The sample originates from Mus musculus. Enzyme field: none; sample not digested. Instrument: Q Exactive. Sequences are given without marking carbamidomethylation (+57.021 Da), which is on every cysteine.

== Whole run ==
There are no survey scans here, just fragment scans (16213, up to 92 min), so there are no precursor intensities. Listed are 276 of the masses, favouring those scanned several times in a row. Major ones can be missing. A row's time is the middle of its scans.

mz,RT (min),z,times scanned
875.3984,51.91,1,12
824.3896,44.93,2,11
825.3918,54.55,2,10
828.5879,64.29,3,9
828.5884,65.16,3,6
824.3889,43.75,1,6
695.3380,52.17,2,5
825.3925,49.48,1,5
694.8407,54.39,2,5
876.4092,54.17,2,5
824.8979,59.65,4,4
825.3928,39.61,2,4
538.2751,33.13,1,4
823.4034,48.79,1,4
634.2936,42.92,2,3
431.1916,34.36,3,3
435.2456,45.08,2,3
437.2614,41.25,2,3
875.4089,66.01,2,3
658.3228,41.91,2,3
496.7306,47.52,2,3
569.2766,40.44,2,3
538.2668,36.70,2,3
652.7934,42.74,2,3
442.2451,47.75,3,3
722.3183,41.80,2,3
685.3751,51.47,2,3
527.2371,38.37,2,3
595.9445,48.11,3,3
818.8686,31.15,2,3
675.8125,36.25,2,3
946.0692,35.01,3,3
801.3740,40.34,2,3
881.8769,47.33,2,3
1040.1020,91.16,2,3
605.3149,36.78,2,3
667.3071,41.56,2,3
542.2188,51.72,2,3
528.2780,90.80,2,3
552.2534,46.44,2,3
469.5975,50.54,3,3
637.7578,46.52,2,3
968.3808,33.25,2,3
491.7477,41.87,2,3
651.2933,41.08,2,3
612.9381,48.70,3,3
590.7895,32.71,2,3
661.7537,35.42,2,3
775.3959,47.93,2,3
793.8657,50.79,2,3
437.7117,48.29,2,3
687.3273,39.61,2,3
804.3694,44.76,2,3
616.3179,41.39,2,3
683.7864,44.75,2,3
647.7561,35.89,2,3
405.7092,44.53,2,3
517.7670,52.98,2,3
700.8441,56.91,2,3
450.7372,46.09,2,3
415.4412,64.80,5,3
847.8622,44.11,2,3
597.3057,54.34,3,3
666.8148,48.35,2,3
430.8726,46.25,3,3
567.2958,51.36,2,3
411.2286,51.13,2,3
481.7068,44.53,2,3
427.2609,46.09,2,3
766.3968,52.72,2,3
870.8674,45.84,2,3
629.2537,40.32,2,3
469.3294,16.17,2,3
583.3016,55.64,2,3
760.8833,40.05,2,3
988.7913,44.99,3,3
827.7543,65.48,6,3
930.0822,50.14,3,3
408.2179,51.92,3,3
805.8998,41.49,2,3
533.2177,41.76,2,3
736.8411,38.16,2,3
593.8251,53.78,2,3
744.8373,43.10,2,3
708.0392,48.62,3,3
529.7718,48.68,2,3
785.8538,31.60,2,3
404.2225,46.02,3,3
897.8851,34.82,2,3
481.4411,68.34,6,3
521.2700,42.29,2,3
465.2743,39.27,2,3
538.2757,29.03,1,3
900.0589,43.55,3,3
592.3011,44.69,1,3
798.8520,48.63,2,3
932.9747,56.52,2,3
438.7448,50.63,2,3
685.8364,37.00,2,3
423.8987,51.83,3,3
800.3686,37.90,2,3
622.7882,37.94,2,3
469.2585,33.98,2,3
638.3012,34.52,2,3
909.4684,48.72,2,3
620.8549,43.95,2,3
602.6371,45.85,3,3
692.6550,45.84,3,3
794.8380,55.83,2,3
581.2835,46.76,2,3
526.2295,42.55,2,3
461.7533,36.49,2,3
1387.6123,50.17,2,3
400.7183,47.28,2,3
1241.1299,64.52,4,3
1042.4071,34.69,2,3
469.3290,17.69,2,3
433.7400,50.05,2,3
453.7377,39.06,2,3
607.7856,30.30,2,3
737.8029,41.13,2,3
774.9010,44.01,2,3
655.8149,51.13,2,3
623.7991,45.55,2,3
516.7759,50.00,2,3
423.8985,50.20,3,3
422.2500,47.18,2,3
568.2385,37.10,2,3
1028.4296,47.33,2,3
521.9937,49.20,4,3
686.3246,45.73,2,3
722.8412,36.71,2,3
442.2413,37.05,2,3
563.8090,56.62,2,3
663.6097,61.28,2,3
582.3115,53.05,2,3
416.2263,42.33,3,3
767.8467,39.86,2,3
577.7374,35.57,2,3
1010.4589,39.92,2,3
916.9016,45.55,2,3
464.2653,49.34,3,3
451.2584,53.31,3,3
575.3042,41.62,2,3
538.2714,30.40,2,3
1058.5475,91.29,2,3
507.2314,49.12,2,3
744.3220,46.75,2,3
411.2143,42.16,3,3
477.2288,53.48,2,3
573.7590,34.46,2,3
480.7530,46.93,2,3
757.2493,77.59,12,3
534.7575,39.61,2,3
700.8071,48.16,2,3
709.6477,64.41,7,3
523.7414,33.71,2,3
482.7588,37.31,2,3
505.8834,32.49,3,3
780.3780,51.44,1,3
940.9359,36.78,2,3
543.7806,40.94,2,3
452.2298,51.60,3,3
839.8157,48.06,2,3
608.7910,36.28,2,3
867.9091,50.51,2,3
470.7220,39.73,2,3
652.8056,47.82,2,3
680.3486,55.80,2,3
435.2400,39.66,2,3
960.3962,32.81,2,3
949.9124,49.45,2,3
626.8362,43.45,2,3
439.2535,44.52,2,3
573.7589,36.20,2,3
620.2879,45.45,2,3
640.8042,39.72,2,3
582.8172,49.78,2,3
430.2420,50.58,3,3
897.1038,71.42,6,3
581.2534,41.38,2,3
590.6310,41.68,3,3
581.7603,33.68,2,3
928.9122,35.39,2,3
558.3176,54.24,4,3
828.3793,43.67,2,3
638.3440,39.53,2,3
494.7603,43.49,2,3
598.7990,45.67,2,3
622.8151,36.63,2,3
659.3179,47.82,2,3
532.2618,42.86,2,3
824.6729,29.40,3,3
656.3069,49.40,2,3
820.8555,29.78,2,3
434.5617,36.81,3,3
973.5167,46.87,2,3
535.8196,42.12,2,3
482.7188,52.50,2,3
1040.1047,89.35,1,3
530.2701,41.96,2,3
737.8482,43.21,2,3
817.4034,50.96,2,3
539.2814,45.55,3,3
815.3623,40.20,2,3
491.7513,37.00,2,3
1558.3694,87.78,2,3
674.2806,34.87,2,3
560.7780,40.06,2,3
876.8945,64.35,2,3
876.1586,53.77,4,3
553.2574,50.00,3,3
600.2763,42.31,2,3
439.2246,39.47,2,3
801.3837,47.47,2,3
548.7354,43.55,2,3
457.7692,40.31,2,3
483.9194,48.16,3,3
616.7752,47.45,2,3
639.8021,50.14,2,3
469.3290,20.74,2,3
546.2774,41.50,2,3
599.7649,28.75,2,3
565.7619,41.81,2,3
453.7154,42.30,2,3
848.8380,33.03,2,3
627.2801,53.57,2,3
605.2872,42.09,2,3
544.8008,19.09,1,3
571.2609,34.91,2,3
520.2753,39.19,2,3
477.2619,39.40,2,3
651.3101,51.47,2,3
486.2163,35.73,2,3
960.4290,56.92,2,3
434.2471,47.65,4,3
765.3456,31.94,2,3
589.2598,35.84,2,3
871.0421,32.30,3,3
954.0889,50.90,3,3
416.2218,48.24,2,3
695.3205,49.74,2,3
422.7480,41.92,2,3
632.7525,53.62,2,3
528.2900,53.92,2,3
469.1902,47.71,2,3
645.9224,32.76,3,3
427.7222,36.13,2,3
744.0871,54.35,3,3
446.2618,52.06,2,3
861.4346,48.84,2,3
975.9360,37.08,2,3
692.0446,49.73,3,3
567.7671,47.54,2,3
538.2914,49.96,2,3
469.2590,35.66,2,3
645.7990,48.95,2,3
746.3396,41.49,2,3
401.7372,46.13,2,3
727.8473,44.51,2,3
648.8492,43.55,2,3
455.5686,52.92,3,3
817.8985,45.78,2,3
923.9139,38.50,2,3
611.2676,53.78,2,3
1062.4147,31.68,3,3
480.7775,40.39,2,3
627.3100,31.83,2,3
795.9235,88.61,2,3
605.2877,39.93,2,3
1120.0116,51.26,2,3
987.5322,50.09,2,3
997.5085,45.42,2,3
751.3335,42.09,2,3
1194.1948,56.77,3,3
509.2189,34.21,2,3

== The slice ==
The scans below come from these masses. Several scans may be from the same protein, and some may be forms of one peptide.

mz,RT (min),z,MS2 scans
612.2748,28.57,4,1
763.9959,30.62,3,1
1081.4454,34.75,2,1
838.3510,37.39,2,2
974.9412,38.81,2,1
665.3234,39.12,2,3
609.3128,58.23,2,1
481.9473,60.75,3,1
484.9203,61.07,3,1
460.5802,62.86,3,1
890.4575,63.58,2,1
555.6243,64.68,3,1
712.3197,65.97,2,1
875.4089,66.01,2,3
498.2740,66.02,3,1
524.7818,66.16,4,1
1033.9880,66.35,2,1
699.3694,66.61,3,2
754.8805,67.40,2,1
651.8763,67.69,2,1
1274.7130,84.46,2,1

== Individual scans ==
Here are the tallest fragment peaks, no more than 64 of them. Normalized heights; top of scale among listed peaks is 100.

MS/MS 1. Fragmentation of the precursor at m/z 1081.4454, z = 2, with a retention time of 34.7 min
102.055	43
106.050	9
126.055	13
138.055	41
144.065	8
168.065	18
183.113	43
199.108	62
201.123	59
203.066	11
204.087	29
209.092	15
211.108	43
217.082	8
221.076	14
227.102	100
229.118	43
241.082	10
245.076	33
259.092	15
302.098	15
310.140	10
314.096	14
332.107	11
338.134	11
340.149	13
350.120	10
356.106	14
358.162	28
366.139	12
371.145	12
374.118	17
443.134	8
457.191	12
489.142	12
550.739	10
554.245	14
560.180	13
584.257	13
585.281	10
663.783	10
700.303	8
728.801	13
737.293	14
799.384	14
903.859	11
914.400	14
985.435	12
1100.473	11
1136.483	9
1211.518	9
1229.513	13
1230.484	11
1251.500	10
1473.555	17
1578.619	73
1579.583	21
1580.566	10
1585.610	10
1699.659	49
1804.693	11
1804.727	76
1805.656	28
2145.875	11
Fragment ions: 106.050 [y1], 221.076 [y2], 350.120 [y3], 1251.500 [y11], 1578.619 [y14], 1804.727 [y16], 229.118 [b2], 358.162 [b3], 584.257 [b5], 203.066 [y2-H2O], 332.107 [y3-H2O], 211.108 [b2-H2O], 340.149 [b3-H2O], 102.055 [a1], 201.123 [a2], 302.098 [internal DAD], 356.106 [internal DEE-H2O], 374.118 [internal DEE], 457.191 [internal EPTE], 554.245 [internal PEPTE]
Interpretation: EVEPEPTEEKDVDADEEDS (strong)

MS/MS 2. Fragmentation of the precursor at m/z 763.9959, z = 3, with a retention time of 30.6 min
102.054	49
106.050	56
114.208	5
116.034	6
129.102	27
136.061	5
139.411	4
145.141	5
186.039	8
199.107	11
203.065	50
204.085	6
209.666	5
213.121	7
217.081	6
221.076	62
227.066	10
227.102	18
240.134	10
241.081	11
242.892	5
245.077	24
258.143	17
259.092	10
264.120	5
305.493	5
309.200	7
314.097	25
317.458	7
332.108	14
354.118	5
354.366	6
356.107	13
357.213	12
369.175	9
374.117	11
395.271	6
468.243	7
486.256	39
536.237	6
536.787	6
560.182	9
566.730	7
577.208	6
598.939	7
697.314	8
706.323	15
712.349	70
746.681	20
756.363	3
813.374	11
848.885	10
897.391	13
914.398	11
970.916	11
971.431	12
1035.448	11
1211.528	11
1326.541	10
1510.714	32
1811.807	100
Relative to scan 1, this peptide measures about 128.09 Da heavier. The peaks in common include that scan's y1 and y2. Shifted by that mass: that scan's b2 to 357.213 (b3 here), b3 to 486.256 (b4 here), b5 to 712.349 (b6 here).
Fragment ions: 106.050 [y1], 221.076 [y2], 258.143 [b2], 357.213 [b3], 486.256 [b4], 712.349 [b6], 706.323 [b12^2+], 1510.714 [b13], 813.374 [b14^2+], 848.885 [b15^2+], 1811.807 [b16], 970.916 [b17^2+], 1035.448 [b18^2+], 203.065 [y2-H2O], 332.108 [y3-H2O], 240.134 [b2-H2O], 468.243 [b4-H2O], 697.314 [b12-H2O^2+], 897.391 [b16-H2O^2+], 199.107 [internal PT], 217.081 [internal DE-CO], 227.066 [internal DE-H2O], 227.102 [internal EP], 241.081 [internal EE-H2O], 245.077 [internal DE], 259.092 [internal EE], 356.107 [internal DEE-H2O], 374.117 [internal DEE], 102.054 [imm. E]
Interpretation: KEVEPEPTEEKDVDADEEDS (very strong)

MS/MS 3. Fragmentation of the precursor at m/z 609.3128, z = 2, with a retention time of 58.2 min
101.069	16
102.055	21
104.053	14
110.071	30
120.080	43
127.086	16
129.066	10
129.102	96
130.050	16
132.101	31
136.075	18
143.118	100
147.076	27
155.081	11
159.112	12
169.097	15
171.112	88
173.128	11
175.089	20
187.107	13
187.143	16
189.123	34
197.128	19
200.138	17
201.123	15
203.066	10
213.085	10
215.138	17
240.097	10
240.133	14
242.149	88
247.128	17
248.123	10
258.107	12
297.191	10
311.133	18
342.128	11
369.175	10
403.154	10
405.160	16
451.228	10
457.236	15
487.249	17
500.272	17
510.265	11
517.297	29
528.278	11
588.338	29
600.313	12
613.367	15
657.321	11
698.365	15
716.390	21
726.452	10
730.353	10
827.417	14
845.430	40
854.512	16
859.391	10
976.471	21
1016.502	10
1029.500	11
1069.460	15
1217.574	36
Fragment ions: 132.101 [y1], 189.123 [y2], 517.297 [y5], 588.338 [y6], 716.390 [y7], 845.430 [y8], 976.471 [y9], 171.112 [b2], 242.149 [b3], 1029.500 [b10], 500.272 [y5-NH3], 827.417 [y8-H2O], 143.118 [a2], 240.097 [internal AEG-H2O], 258.107 [internal AEG], 457.236 [internal EQAK], 102.055 [imm. E], 104.053 [imm. M]
Interpretation: GLAMEQAKAEGI (very strong)

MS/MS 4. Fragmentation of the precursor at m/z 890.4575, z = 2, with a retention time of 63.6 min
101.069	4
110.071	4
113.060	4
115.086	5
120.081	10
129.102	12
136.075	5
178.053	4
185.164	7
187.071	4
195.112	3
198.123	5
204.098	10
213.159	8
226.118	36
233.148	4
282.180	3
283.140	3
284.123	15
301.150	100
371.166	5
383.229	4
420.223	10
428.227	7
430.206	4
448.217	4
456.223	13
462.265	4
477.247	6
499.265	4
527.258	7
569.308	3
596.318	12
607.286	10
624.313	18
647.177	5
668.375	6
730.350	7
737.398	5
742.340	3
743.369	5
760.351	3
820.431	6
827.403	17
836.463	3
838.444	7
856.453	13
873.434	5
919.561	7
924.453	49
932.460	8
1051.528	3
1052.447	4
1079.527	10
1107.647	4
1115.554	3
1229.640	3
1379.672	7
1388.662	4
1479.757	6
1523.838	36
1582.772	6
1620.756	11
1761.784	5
Fragment ions: 204.098 [y2], 301.150 [y3], 448.217 [y4], 730.350 [y7], 827.403 [y8], 924.453 [y9], 1379.672 [y14], 213.159 [b2], 856.453 [b9], 1479.757 [b15], 187.071 [y2-NH3], 283.140 [y3-H2O], 284.123 [y3-NH3], 430.206 [y4-H2O], 282.180 [b3-H2O], 383.229 [b4-H2O], 838.444 [b9-H2O], 185.164 [a2], 195.112 [internal PP], 198.123 [internal PQ-CO], 226.118 [internal PQ], 420.223 [internal PPPQ], 456.223 [internal PPGGF], 477.247 [internal PPPQG], 527.258 [internal PPQGF], 624.313 [internal PPPQGF], 101.069 [imm. Q], 120.081 [imm. F]
Interpretation: IVSTPPGGFPPPQGFPQG (strong)

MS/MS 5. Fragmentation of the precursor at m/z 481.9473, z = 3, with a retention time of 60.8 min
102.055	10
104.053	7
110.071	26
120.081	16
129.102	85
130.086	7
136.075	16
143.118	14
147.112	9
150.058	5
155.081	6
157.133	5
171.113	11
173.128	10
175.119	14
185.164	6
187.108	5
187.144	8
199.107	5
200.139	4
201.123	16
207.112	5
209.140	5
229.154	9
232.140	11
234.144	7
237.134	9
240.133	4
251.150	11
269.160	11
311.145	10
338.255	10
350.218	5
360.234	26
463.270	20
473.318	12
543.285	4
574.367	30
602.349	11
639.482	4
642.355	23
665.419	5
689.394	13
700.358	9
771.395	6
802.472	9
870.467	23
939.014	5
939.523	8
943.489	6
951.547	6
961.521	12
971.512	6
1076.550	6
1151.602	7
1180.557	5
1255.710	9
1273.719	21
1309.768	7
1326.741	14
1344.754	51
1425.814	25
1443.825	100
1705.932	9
Fragment ions: 175.119 [y1], 232.140 [y2], 360.234 [y3], 473.318 [y4], 574.367 [y5], 689.394 [y6], 802.472 [y7], 1273.719 [y11], 1344.754 [y12], 171.113 [b2], 642.355 [b6], 870.467 [b8], 971.512 [b9], 1255.710 [y11-H2O], 1326.741 [y12-H2O], 143.118 [a2], 1443.825 [precursor]
Interpretation: VALRSDLDTLKGR (very strong)

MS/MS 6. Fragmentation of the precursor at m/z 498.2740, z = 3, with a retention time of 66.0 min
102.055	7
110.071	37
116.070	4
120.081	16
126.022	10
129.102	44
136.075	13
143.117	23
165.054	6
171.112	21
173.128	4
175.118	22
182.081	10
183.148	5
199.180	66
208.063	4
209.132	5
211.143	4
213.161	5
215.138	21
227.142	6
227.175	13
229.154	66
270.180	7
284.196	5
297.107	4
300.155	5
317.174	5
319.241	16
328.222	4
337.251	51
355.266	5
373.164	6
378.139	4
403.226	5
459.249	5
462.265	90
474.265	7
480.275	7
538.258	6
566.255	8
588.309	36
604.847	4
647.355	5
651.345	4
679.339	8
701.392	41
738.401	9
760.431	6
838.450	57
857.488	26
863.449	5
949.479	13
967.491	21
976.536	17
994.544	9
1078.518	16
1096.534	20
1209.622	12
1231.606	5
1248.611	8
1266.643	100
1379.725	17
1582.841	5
Fragment ions: 175.118 [y1], 403.226 [y3], 474.265 [y4], 588.309 [y5], 701.392 [y6], 838.450 [y7], 967.491 [y8], 1096.534 [y9], 1209.622 [y10], 1266.643 [y11], 1379.725 [y12], 227.175 [b2], 284.196 [b3], 949.479 [y8-H2O], 1078.518 [y9-H2O], 651.345 [b12-NH3^2+], 199.180 [a2], 143.117 [internal IG-CO], 171.112 [internal IG], 300.155 [internal GLE], 102.055 [imm. E], 110.071 [imm. H]
Interpretation: LIGLEEHLNALDR (very strong)

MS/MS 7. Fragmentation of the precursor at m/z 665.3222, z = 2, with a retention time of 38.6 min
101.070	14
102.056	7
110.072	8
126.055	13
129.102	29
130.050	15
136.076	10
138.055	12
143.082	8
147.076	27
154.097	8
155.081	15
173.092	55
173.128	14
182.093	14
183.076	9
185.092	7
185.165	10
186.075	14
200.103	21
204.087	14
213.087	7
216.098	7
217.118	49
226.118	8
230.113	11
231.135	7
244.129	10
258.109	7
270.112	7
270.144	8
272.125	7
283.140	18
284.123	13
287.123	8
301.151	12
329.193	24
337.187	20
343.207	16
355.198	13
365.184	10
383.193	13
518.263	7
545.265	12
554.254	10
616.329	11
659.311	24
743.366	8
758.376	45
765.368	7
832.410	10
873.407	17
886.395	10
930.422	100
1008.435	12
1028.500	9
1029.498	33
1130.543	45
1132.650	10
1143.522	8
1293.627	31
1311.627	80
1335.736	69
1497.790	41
Fragment ions: 173.092 [y2], 329.193 [y3], 545.265 [y5], 659.311 [y6], 758.376 [y7], 873.407 [y8], 930.422 [y9], 1029.498 [y10], 1130.543 [y11], 200.103 [b2], 301.151 [b3], 155.081 [y2-H2O], 182.093 [b2-H2O], 183.076 [b2-NH3], 283.140 [b3-H2O], 284.123 [b3-NH3], 383.193 [b4-NH3], 554.254 [b6-H2O], 101.070 [a1], 272.125 [internal VGD]
Interpretation: QATVGDVNTDRPG (very strong)

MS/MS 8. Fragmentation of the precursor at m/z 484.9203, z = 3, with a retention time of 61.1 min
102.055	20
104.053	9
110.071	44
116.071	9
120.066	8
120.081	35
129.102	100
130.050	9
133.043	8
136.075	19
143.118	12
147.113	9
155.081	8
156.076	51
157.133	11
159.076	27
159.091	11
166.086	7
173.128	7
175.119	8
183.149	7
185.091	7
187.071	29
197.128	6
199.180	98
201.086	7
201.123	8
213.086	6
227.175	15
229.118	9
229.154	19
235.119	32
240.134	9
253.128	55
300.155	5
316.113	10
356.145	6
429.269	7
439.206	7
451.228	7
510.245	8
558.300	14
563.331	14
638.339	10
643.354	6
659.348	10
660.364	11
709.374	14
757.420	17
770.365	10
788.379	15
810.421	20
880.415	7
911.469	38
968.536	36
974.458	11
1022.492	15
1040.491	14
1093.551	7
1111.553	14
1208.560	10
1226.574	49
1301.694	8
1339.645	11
Fragment ions: 156.076 [y1], 253.128 [y2], 439.206 [y3], 510.245 [y4], 638.339 [y5], 709.374 [y6], 810.421 [y7], 911.469 [y8], 1111.553 [y10], 1226.574 [y11], 1339.645 [y12], 227.175 [b2], 235.119 [y2-H2O], 1022.492 [y9-H2O], 1208.560 [y11-H2O], 199.180 [a2], 159.076 [internal DA-CO], 187.071 [internal DA], 201.086 [internal AE], 201.123 [internal ID-CO], 229.118 [internal ID], 300.155 [internal IDA], 316.113 [internal DAE], 102.055 [imm. E], 110.071 [imm. H], 159.091 [imm. W]
Interpretation: LIDAETTAKAWPH (very strong)

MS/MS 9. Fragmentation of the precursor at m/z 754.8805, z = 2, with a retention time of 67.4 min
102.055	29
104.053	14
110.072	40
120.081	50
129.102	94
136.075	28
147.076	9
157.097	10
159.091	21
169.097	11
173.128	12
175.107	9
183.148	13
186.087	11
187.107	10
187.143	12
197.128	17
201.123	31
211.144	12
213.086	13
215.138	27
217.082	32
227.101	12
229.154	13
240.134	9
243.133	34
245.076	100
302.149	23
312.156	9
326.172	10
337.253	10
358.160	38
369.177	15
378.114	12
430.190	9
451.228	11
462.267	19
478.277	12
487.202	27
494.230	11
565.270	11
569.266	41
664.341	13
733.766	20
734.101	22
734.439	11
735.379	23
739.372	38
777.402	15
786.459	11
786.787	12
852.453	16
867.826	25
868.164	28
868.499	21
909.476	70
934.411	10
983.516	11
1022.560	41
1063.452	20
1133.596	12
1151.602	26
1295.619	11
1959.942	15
Fragment ions: 175.107 [y2], 569.266 [y6], 739.372 [y8], 852.453 [y9], 909.476 [y10], 1022.560 [y11], 1151.602 [y12], 245.076 [b2], 358.160 [b3], 487.202 [b4], 157.097 [y2-H2O], 664.341 [y7-H2O], 1133.596 [y12-H2O], 217.082 [a2], 102.055 [imm. E], 110.072 [imm. H]
Interpretation: DEIELGLGIHGEAGV (very strong)

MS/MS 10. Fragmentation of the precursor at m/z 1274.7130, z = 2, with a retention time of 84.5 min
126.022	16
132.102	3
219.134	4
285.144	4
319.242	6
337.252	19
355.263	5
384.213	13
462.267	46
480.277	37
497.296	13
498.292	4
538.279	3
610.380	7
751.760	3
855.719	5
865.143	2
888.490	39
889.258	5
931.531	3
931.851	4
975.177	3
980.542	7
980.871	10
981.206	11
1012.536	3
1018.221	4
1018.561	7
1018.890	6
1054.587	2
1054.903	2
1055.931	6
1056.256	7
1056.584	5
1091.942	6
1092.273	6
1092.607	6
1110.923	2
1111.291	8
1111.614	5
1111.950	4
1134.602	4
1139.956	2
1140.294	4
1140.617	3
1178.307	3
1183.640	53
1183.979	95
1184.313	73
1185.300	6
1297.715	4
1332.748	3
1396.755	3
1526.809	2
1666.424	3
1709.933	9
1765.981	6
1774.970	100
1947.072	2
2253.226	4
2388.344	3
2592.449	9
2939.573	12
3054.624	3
Fragment ions: -
Interpretation: no peptide assigned

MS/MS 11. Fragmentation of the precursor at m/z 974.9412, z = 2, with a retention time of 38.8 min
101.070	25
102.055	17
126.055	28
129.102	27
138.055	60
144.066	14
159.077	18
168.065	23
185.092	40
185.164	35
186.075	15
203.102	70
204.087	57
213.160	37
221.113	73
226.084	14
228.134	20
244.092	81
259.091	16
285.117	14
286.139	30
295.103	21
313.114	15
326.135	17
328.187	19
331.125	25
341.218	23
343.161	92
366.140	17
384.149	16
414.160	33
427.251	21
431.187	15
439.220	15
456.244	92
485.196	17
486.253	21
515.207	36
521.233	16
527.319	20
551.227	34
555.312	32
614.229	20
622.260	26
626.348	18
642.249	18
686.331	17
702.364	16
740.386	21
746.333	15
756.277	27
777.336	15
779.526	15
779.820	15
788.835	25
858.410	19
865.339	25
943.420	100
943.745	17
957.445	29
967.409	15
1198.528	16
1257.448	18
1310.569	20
Fragment ions: 221.113 [y2], 551.227 [y6], 622.260 [y7], 213.160 [b2], 341.218 [b3], 456.244 [b4], 555.312 [b5], 626.348 [b6], 740.386 [b7], 102.055 [y1-H2O], 203.102 [y2-H2O], 439.220 [b4-NH3], 1310.569 [b12-NH3], 185.164 [a2], 527.319 [a5], 244.092 [internal AGD], 286.139 [internal DVA], 331.125 [internal GDGT], 343.161 [internal VQD], 101.070 [imm. Q]
Interpretation: LVQDVANNTNEEAGDGTTT (very strong)

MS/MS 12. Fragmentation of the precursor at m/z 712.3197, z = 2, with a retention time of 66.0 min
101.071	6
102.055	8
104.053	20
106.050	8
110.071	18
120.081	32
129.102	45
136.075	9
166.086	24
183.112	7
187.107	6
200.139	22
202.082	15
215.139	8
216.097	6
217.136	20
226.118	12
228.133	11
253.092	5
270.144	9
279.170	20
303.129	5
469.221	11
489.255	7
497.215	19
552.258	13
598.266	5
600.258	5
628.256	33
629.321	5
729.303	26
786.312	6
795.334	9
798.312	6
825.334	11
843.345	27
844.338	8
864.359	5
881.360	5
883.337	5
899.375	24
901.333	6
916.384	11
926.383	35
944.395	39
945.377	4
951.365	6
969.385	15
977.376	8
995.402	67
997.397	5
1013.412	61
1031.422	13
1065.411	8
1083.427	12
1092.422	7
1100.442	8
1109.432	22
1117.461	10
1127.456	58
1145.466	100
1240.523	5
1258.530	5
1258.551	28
Fragment ions: 166.086 [y1], 279.170 [y2], 497.215 [b4], 628.256 [b5], 729.303 [b6], 843.345 [b7], 944.395 [b8], 1031.422 [b9], 1145.466 [b10], 1258.551 [b11], 825.334 [b7-H2O], 926.383 [b8-H2O], 1013.412 [b9-H2O], 1127.456 [b10-H2O], 217.136 [a2], 469.221 [a4], 600.258 [a5], 200.139 [internal NI-CO], 202.082 [internal SN], 216.097 [internal TN], 228.133 [internal NI], 253.092 [internal DH], 303.129 [internal NTS], 104.053 [imm. M], 110.071 [imm. H], 120.081 [imm. F]
Interpretation: MLDHMTNTSNIF (very strong)

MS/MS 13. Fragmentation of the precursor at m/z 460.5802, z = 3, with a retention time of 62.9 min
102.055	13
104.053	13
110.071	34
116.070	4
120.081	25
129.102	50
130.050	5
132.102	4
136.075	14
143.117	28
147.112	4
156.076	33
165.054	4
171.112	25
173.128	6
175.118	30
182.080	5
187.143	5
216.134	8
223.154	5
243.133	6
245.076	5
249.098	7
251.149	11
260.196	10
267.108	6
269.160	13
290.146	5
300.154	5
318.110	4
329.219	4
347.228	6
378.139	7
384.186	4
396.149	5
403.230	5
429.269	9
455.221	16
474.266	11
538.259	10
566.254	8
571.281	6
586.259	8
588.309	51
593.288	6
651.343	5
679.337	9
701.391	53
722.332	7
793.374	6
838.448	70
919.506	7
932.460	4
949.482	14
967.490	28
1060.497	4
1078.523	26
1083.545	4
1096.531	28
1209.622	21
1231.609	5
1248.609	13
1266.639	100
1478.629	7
Relative to scan 6, the neutral mass is about 113.08 Da lighter. Recurring here: that scan's y4, y5, y6, y7, y8, y9, y10 and y11. Moved by the same mass: that scan's b3 to 171.112 (b2 here).
Fragment ions: 175.118 [y1], 290.146 [y2], 403.230 [y3], 474.266 [y4], 588.309 [y5], 701.391 [y6], 838.448 [y7], 967.490 [y8], 1096.531 [y9], 1209.622 [y10], 1266.639 [y11], 171.112 [b2], 679.337 [b6], 571.281 [y5-NH3], 949.482 [y8-H2O], 1078.523 [y9-H2O], 143.117 [a2], 651.343 [a6], 223.154 [internal HL-CO], 243.133 [internal LE], 249.098 [internal EH-H2O], 251.149 [internal HL], 267.108 [internal EH], 300.154 [internal GLE], 378.139 [internal EEH-H2O], 396.149 [internal EEH], 102.055 [imm. E], 110.071 [imm. H]
Interpretation: IGLEEHLNALDR (very strong)

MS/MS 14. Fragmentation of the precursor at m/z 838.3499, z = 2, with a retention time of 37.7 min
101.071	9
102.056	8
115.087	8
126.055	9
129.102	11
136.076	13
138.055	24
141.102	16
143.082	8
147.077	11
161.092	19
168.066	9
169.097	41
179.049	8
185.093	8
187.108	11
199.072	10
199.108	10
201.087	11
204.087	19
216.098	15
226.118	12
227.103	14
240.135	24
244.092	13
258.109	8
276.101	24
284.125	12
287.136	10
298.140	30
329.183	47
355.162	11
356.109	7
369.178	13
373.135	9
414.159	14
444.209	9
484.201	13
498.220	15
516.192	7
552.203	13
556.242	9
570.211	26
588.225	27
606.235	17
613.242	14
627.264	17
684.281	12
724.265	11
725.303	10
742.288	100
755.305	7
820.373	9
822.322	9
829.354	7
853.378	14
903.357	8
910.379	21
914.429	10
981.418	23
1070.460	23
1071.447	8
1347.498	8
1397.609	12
Fragment ions: 161.092 [y2], 329.183 [y4], 444.209 [y5], 1070.460 [y11], 606.235 [b7], 903.357 [b10], 1347.498 [b14], 143.082 [y2-H2O], 684.281 [y7-H2O], 244.092 [b3-H2O], 373.135 [b4-H2O], 588.225 [b7-H2O], 147.077 [a2], 829.354 [precursor-H2O^2+], 216.098 [internal SGA], 226.118 [internal GAP], 240.135 [internal PAA], 284.125 [internal DPA], 298.140 [internal APE], 355.162 [internal GAPE], 369.178 [internal APEA], 498.220 [internal PEAAE], 627.264 [internal PEAAEE], 102.056 [imm. E]
Interpretation: SSSESGAPEAAEEDPAAA (strong)

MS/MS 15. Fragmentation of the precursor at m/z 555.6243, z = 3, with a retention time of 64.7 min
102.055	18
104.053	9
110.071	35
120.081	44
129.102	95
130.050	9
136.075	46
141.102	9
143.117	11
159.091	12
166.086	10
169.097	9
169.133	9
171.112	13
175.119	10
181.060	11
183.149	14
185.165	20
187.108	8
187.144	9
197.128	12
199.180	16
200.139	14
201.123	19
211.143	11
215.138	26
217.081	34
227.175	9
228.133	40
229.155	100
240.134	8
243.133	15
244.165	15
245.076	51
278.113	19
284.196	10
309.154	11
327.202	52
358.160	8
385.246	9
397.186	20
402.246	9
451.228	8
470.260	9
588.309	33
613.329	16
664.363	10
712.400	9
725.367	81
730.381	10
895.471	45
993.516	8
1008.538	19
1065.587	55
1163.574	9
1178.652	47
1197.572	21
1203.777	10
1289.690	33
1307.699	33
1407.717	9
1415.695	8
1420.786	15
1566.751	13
Relative to scan 9, this peptide measures about 156.10 Da heavier. Recurring here: that scan's b2 and b3. Moved by the same mass: that scan's y6 to 725.367 (y7 here), y8 to 895.471 (y9 here), y11 to 1178.652 (y12 here), y12 to 1307.699 (y13 here).
Fragment ions: 175.119 [y1], 402.246 [y4], 588.309 [y6], 725.367 [y7], 895.471 [y9], 1178.652 [y12], 1307.699 [y13], 1420.786 [y14], 245.076 [b2], 358.160 [b3], 1289.690 [y13-H2O], 217.081 [a2], 228.133 [internal GLG], 284.196 [internal LGL], 102.055 [imm. E], 110.071 [imm. H]
Interpretation: DEIELGLGIHGEAGVR (very strong)

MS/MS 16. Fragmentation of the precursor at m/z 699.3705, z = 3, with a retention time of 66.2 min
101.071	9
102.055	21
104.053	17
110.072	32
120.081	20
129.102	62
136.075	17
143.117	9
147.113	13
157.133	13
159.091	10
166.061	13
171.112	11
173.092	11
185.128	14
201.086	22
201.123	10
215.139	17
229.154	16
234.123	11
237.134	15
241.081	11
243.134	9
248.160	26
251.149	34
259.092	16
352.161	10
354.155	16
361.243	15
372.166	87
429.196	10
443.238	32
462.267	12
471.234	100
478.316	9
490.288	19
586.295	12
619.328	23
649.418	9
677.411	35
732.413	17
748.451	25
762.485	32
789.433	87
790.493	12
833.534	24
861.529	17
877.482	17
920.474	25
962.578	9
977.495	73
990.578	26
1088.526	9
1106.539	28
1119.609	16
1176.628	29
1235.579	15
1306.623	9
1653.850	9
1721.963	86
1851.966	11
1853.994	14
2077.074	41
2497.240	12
Fragment ions: 147.113 [y1], 248.160 [y2], 361.243 [y3], 490.288 [y4], 619.328 [y5], 732.413 [y6], 789.433 [y7], 920.474 [y8], 977.495 [y9], 1106.539 [y10], 1235.579 [y11], 1306.623 [y12], 251.149 [b2], 478.316 [b4], 677.411 [b7], 790.493 [b8], 861.529 [b9], 990.578 [b10], 1119.609 [b11], 1176.628 [b12], 129.102 [y1-H2O], 237.134 [y4-NH3^2+], 1088.526 [y10-H2O], 649.418 [a7], 833.534 [a9], 962.578 [a10], 143.117 [internal VA-CO], 157.133 [internal AL-CO], 171.112 [internal VA], 173.092 [internal AE-CO], 185.128 [internal AL], 201.086 [internal AE], 215.139 [internal IT], 241.081 [internal EE-H2O], 243.134 [internal LE], 259.092 [internal EE], 429.196 [internal GLEE], 102.055 [imm. E], 104.053 [imm. M], 110.072 [imm. H]
Interpretation: IHKVAGALAEEGMGLEEITK (very strong)

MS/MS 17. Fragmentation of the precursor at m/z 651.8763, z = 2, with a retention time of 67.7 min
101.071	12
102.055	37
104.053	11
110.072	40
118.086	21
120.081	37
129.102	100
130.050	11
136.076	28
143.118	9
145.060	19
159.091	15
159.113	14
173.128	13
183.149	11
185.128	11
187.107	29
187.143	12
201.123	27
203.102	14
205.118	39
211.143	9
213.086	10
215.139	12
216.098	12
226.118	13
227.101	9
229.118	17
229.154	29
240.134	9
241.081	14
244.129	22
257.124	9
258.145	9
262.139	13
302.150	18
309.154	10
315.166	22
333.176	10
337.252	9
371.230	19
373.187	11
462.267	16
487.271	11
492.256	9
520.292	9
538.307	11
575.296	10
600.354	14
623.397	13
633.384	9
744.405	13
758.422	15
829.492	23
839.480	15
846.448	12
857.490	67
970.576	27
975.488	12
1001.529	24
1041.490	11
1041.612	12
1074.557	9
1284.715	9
Fragment ions: 118.086 [y1], 205.118 [y2], 262.139 [y3], 333.176 [y4], 487.271 [b5], 600.354 [b6], 758.422 [b8], 857.490 [b9], 970.576 [b10], 1041.612 [b11], 187.107 [y2-H2O], 244.129 [y3-H2O], 315.166 [y4-H2O], 839.480 [b9-H2O], 143.118 [a2], 829.492 [a9], 216.098 [internal AGS], 240.134 [internal TGV-H2O], 258.145 [internal TGV], 302.150 [internal GML], 371.230 [internal LTGV], 104.053 [imm. M]
Interpretation: IGKGMLTGVIAGSV (very strong)

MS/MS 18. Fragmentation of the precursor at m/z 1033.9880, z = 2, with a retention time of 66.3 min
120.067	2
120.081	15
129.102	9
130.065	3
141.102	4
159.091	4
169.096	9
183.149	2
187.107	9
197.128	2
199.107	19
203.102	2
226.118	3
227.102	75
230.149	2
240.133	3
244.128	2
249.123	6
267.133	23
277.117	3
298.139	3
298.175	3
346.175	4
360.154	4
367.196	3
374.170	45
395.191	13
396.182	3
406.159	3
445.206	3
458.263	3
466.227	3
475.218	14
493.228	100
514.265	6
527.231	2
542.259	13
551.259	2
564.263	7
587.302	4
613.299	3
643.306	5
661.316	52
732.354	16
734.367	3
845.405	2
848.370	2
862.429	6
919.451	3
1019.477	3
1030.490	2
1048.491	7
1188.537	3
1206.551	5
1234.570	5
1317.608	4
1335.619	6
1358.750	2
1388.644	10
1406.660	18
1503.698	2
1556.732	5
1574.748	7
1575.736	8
Fragment ions: 120.067 [y1], 267.133 [y2], 493.228 [y4], 564.263 [y5], 661.316 [y6], 732.354 [y7], 1019.477 [y9], 458.263 [b4], 587.302 [b5], 734.367 [b6], 862.429 [b7], 919.451 [b8], 1048.491 [b9], 1234.570 [b10], 1335.619 [b11], 1406.660 [b12], 1503.698 [b13], 1574.748 [b14], 249.123 [y2-H2O], 475.218 [y4-H2O], 643.306 [y6-H2O], 845.405 [b7-NH3], 1030.490 [b9-H2O], 1317.608 [b11-H2O], 1388.644 [b12-H2O], 1556.732 [b14-H2O], 141.102 [internal AP-CO], 169.096 [internal AP], 199.107 [internal PE-CO], 227.102 [internal PE], 230.149 [internal TK], 240.133 [internal APA], 277.117 [internal EF], 298.139 [internal APE], 374.170 [internal PEF], 395.191 [internal PAPE], 406.159 [internal EEF], 445.206 [internal APEF], 542.259 [internal PAPEF], 120.081 [imm. F], 159.091 [imm. W]
Interpretation: VTKEEFQGEWTAPAPEFT (very strong)

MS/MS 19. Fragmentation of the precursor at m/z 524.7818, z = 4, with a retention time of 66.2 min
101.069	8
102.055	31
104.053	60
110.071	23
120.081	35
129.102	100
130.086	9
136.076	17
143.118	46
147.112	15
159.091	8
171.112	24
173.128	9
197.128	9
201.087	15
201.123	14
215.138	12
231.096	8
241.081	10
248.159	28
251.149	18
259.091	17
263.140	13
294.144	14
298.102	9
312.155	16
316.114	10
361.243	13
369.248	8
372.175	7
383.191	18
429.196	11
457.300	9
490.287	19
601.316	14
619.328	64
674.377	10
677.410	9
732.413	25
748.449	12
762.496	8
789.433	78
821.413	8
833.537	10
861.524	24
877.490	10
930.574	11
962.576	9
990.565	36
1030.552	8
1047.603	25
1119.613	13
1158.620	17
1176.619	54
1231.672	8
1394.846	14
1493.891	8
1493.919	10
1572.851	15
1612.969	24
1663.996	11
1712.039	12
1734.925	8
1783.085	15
Same neutral mass as scan 16, at another charge and at about the same time. Shared peaks include that scan's b11, y1, y2, y3, y4, y5, y6 and y7.
Fragment ions: 147.112 [y1], 248.159 [y2], 361.243 [y3], 490.287 [y4], 619.328 [y5], 732.413 [y6], 789.433 [y7], 251.149 [b2], 677.410 [b7], 861.524 [b9], 990.565 [b10], 1119.613 [b11], 129.102 [y1-H2O], 130.086 [y1-NH3], 601.316 [y5-H2O], 1158.620 [b12-H2O], 833.537 [a9], 962.576 [a10], 143.118 [internal VA-CO], 171.112 [internal VA], 197.128 [internal IT-H2O], 201.087 [internal AE], 215.138 [internal IT], 231.096 [internal EE-CO], 241.081 [internal EE-H2O], 259.091 [internal EE], 298.102 [internal EEG-H2O], 316.114 [internal EEG], 372.175 [internal LEE], 429.196 [internal GLEE], 102.055 [imm. E], 104.053 [imm. M], 110.071 [imm. H]
Interpretation: IHKVAGALAEEGMGLEEITK (very strong)

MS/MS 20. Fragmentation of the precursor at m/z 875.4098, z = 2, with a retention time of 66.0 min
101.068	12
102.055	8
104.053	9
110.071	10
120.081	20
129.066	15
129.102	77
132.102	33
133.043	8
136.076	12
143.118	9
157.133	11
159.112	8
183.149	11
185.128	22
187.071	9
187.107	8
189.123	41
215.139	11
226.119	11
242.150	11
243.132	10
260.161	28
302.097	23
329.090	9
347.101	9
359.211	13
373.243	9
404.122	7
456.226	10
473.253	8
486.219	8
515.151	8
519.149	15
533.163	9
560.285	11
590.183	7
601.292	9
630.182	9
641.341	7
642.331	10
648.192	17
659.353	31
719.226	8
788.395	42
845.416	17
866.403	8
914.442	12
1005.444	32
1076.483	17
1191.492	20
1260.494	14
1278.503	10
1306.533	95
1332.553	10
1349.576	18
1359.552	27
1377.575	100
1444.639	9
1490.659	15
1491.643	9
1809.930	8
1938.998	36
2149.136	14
Fragment ions: 132.102 [y1], 189.123 [y2], 260.161 [y3], 373.243 [y4], 359.211 [b3], 473.253 [b4], 560.285 [b5], 659.353 [b6], 788.395 [b7], 845.416 [b8], 1005.444 [b9], 1076.483 [b10], 1306.533 [b12], 1377.575 [b13], 1490.659 [b14], 242.150 [y3-H2O], 456.226 [b4-NH3], 641.341 [b6-H2O], 642.331 [b6-NH3], 1359.552 [b13-H2O], 1349.576 [a13], 866.403 [precursor-H2O^2+], 129.066 [internal AG], 157.133 [internal AL-CO], 159.112 [internal SV-CO], 185.128 [internal AL], 187.071 [internal EG], 187.107 [internal SV], 302.097 [internal ADD], 329.090 [internal EGC-H2O], 347.101 [internal EGC], 404.122 [internal GCAD], 102.055 [imm. E], 104.053 [imm. M], 133.043 [imm. C(cam)]
Interpretation: KMVNSVEGCADDALAGL (very strong)

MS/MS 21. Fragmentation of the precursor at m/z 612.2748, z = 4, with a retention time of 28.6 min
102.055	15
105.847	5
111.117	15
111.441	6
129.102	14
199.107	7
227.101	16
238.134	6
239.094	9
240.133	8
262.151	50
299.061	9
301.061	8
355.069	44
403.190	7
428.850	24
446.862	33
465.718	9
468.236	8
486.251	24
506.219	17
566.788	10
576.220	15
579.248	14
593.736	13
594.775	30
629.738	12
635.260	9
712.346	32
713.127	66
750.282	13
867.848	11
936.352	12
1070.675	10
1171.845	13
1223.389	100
Relative to scan 2, the neutral mass is about 156.10 Da heavier. Shared peaks include scan 2's b4 and b6. Moved by the same mass: scan 2's y1 to 262.151 (y2 here).
Fragment ions: 262.151 [y2], 506.219 [y4], 635.260 [y5], 750.282 [y6], 936.352 [y8], 486.251 [b4], 712.346 [b6], 240.133 [b2-H2O], 468.236 [b4-H2O], 102.055 [imm. E]
Interpretation: KEVEPEPTEEKDVDADEEDSR (strong)

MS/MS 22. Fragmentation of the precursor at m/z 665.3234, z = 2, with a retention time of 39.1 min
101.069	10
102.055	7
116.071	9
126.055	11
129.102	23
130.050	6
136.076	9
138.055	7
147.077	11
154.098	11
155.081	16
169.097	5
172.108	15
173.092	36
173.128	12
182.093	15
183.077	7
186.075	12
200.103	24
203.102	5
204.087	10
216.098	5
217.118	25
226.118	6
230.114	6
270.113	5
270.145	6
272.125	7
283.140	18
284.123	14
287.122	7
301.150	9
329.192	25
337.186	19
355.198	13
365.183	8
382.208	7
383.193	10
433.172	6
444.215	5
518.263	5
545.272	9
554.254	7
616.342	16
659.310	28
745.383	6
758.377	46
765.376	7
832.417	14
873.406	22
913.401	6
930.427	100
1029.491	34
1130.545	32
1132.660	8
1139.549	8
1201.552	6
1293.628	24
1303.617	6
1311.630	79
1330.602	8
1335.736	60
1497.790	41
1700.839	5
Same precursor as scan 7. Shared peaks include scan 7's y3, y5, y6, y7, y8, y9, y10 and y11.
Fragment ions: 173.092 [y2], 329.192 [y3], 444.215 [y4], 545.272 [y5], 659.310 [y6], 758.377 [y7], 873.406 [y8], 930.427 [y9], 1029.491 [y10], 1130.545 [y11], 200.103 [b2], 301.150 [b3], 155.081 [y2-H2O], 913.401 [y9-NH3], 182.093 [b2-H2O], 183.077 [b2-NH3], 283.140 [b3-H2O], 284.123 [b3-NH3], 382.208 [b4-H2O], 383.193 [b4-NH3], 554.254 [b6-H2O], 1139.549 [b11-H2O], 101.069 [a1], 172.108 [a2], 216.098 [internal NT], 272.125 [internal VGD]
Interpretation: QATVGDVNTDRPG (very strong)

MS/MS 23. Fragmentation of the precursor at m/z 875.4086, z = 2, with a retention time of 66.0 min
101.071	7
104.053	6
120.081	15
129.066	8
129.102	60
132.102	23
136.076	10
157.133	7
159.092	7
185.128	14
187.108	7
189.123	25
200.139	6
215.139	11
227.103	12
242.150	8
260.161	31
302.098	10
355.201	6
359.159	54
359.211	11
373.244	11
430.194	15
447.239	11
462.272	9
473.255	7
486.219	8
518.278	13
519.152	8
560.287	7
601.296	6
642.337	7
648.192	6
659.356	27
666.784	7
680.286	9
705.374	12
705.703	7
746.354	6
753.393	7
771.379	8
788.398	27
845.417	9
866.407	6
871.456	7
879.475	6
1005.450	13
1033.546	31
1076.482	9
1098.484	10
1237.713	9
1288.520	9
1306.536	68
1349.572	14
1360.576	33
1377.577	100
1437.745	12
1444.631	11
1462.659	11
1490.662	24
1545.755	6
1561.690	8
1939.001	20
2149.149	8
The same precursor as scan 20 and at about the same time. Recurring here: that scan's b10, b12, b13, b14, y1, y2, y3 and y4.
Fragment ions: 132.102 [y1], 189.123 [y2], 260.161 [y3], 373.244 [y4], 359.211 [b3], 473.255 [b4], 560.287 [b5], 659.356 [b6], 788.398 [b7], 845.417 [b8], 1005.450 [b9], 1076.482 [b10], 1306.536 [b12], 1377.577 [b13], 1490.662 [b14], 1561.690 [b15], 242.150 [y3-H2O], 1288.520 [b12-H2O], 680.286 [b13-H2O^2+], 1462.659 [a14], 866.407 [precursor-H2O^2+], 101.071 [internal AG-CO], 129.066 [internal AG], 157.133 [internal AL-CO], 185.128 [internal AL], 187.108 [internal SV], 302.098 [internal ADD], 430.194 [internal NSVE], 104.053 [imm. M]
Interpretation: KMVNSVEGCADDALAGL (very strong)

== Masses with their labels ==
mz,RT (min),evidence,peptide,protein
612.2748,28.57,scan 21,KEVEPEPTEEKDVDADEEDSR,Eif2s2
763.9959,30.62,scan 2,KEVEPEPTEEKDVDADEEDS,Eif2s2
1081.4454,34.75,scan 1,EVEPEPTEEKDVDADEEDS,Eif2s2
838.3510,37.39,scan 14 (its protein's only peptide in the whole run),SSSESGAPEAAEEDPAAA,Cltb (rests on one peptide)
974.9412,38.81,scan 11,LVQDVANNTNEEAGDGTTT,Hspd1
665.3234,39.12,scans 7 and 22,QATVGDVNTDRPG,Dbi
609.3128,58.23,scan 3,GLAMEQAKAEGI,Tkfc
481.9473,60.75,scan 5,VALRSDLDTLKGR,Tkfc
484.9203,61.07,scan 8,LIDAETTAKAWPH,Tkfc
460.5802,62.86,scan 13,IGLEEHLNALDR,Tkfc
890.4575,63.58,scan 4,IVSTPPGGFPPPQGFPQG,Dazap1
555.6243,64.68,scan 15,DEIELGLGIHGEAGVR,Tkfc
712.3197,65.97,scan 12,MLDHMTNTSNIF,Tkfc
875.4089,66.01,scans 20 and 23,KMVNSVEGCADDALAGL,Tkfc
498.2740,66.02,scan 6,LIGLEEHLNALDR,Tkfc
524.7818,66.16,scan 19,IHKVAGALAEEGMGLEEITK,Tkfc
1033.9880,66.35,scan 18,VTKEEFQGEWTAPAPEFT,Rpsa
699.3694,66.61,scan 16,IHKVAGALAEEGMGLEEITK,Tkfc
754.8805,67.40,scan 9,DEIELGLGIHGEAGV,Tkfc
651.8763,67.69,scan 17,IGKGMLTGVIAGSV,Tkfc
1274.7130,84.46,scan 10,unassigned,-

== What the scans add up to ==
- Scans 1, 2 and 21: 3 peptides of Eukaryotic translation initiation factor 2 subunit 2 (Eif2s2, Q99L45). These scans cover residues 42-62 of its 331 residues.
- Scans 3, 5, 6, 8, 9, 12, 13, 15, 16, 17, 19, 20 and 23: 11 peptides of Triokinase/FMN cyclase (Tkfc, Q8VC30). These scans cover residues 5-21, 36-48, 67-80, 119-130, 160-179, 212-227, 241-252, 326-338 and 385-397 of its 578 residues.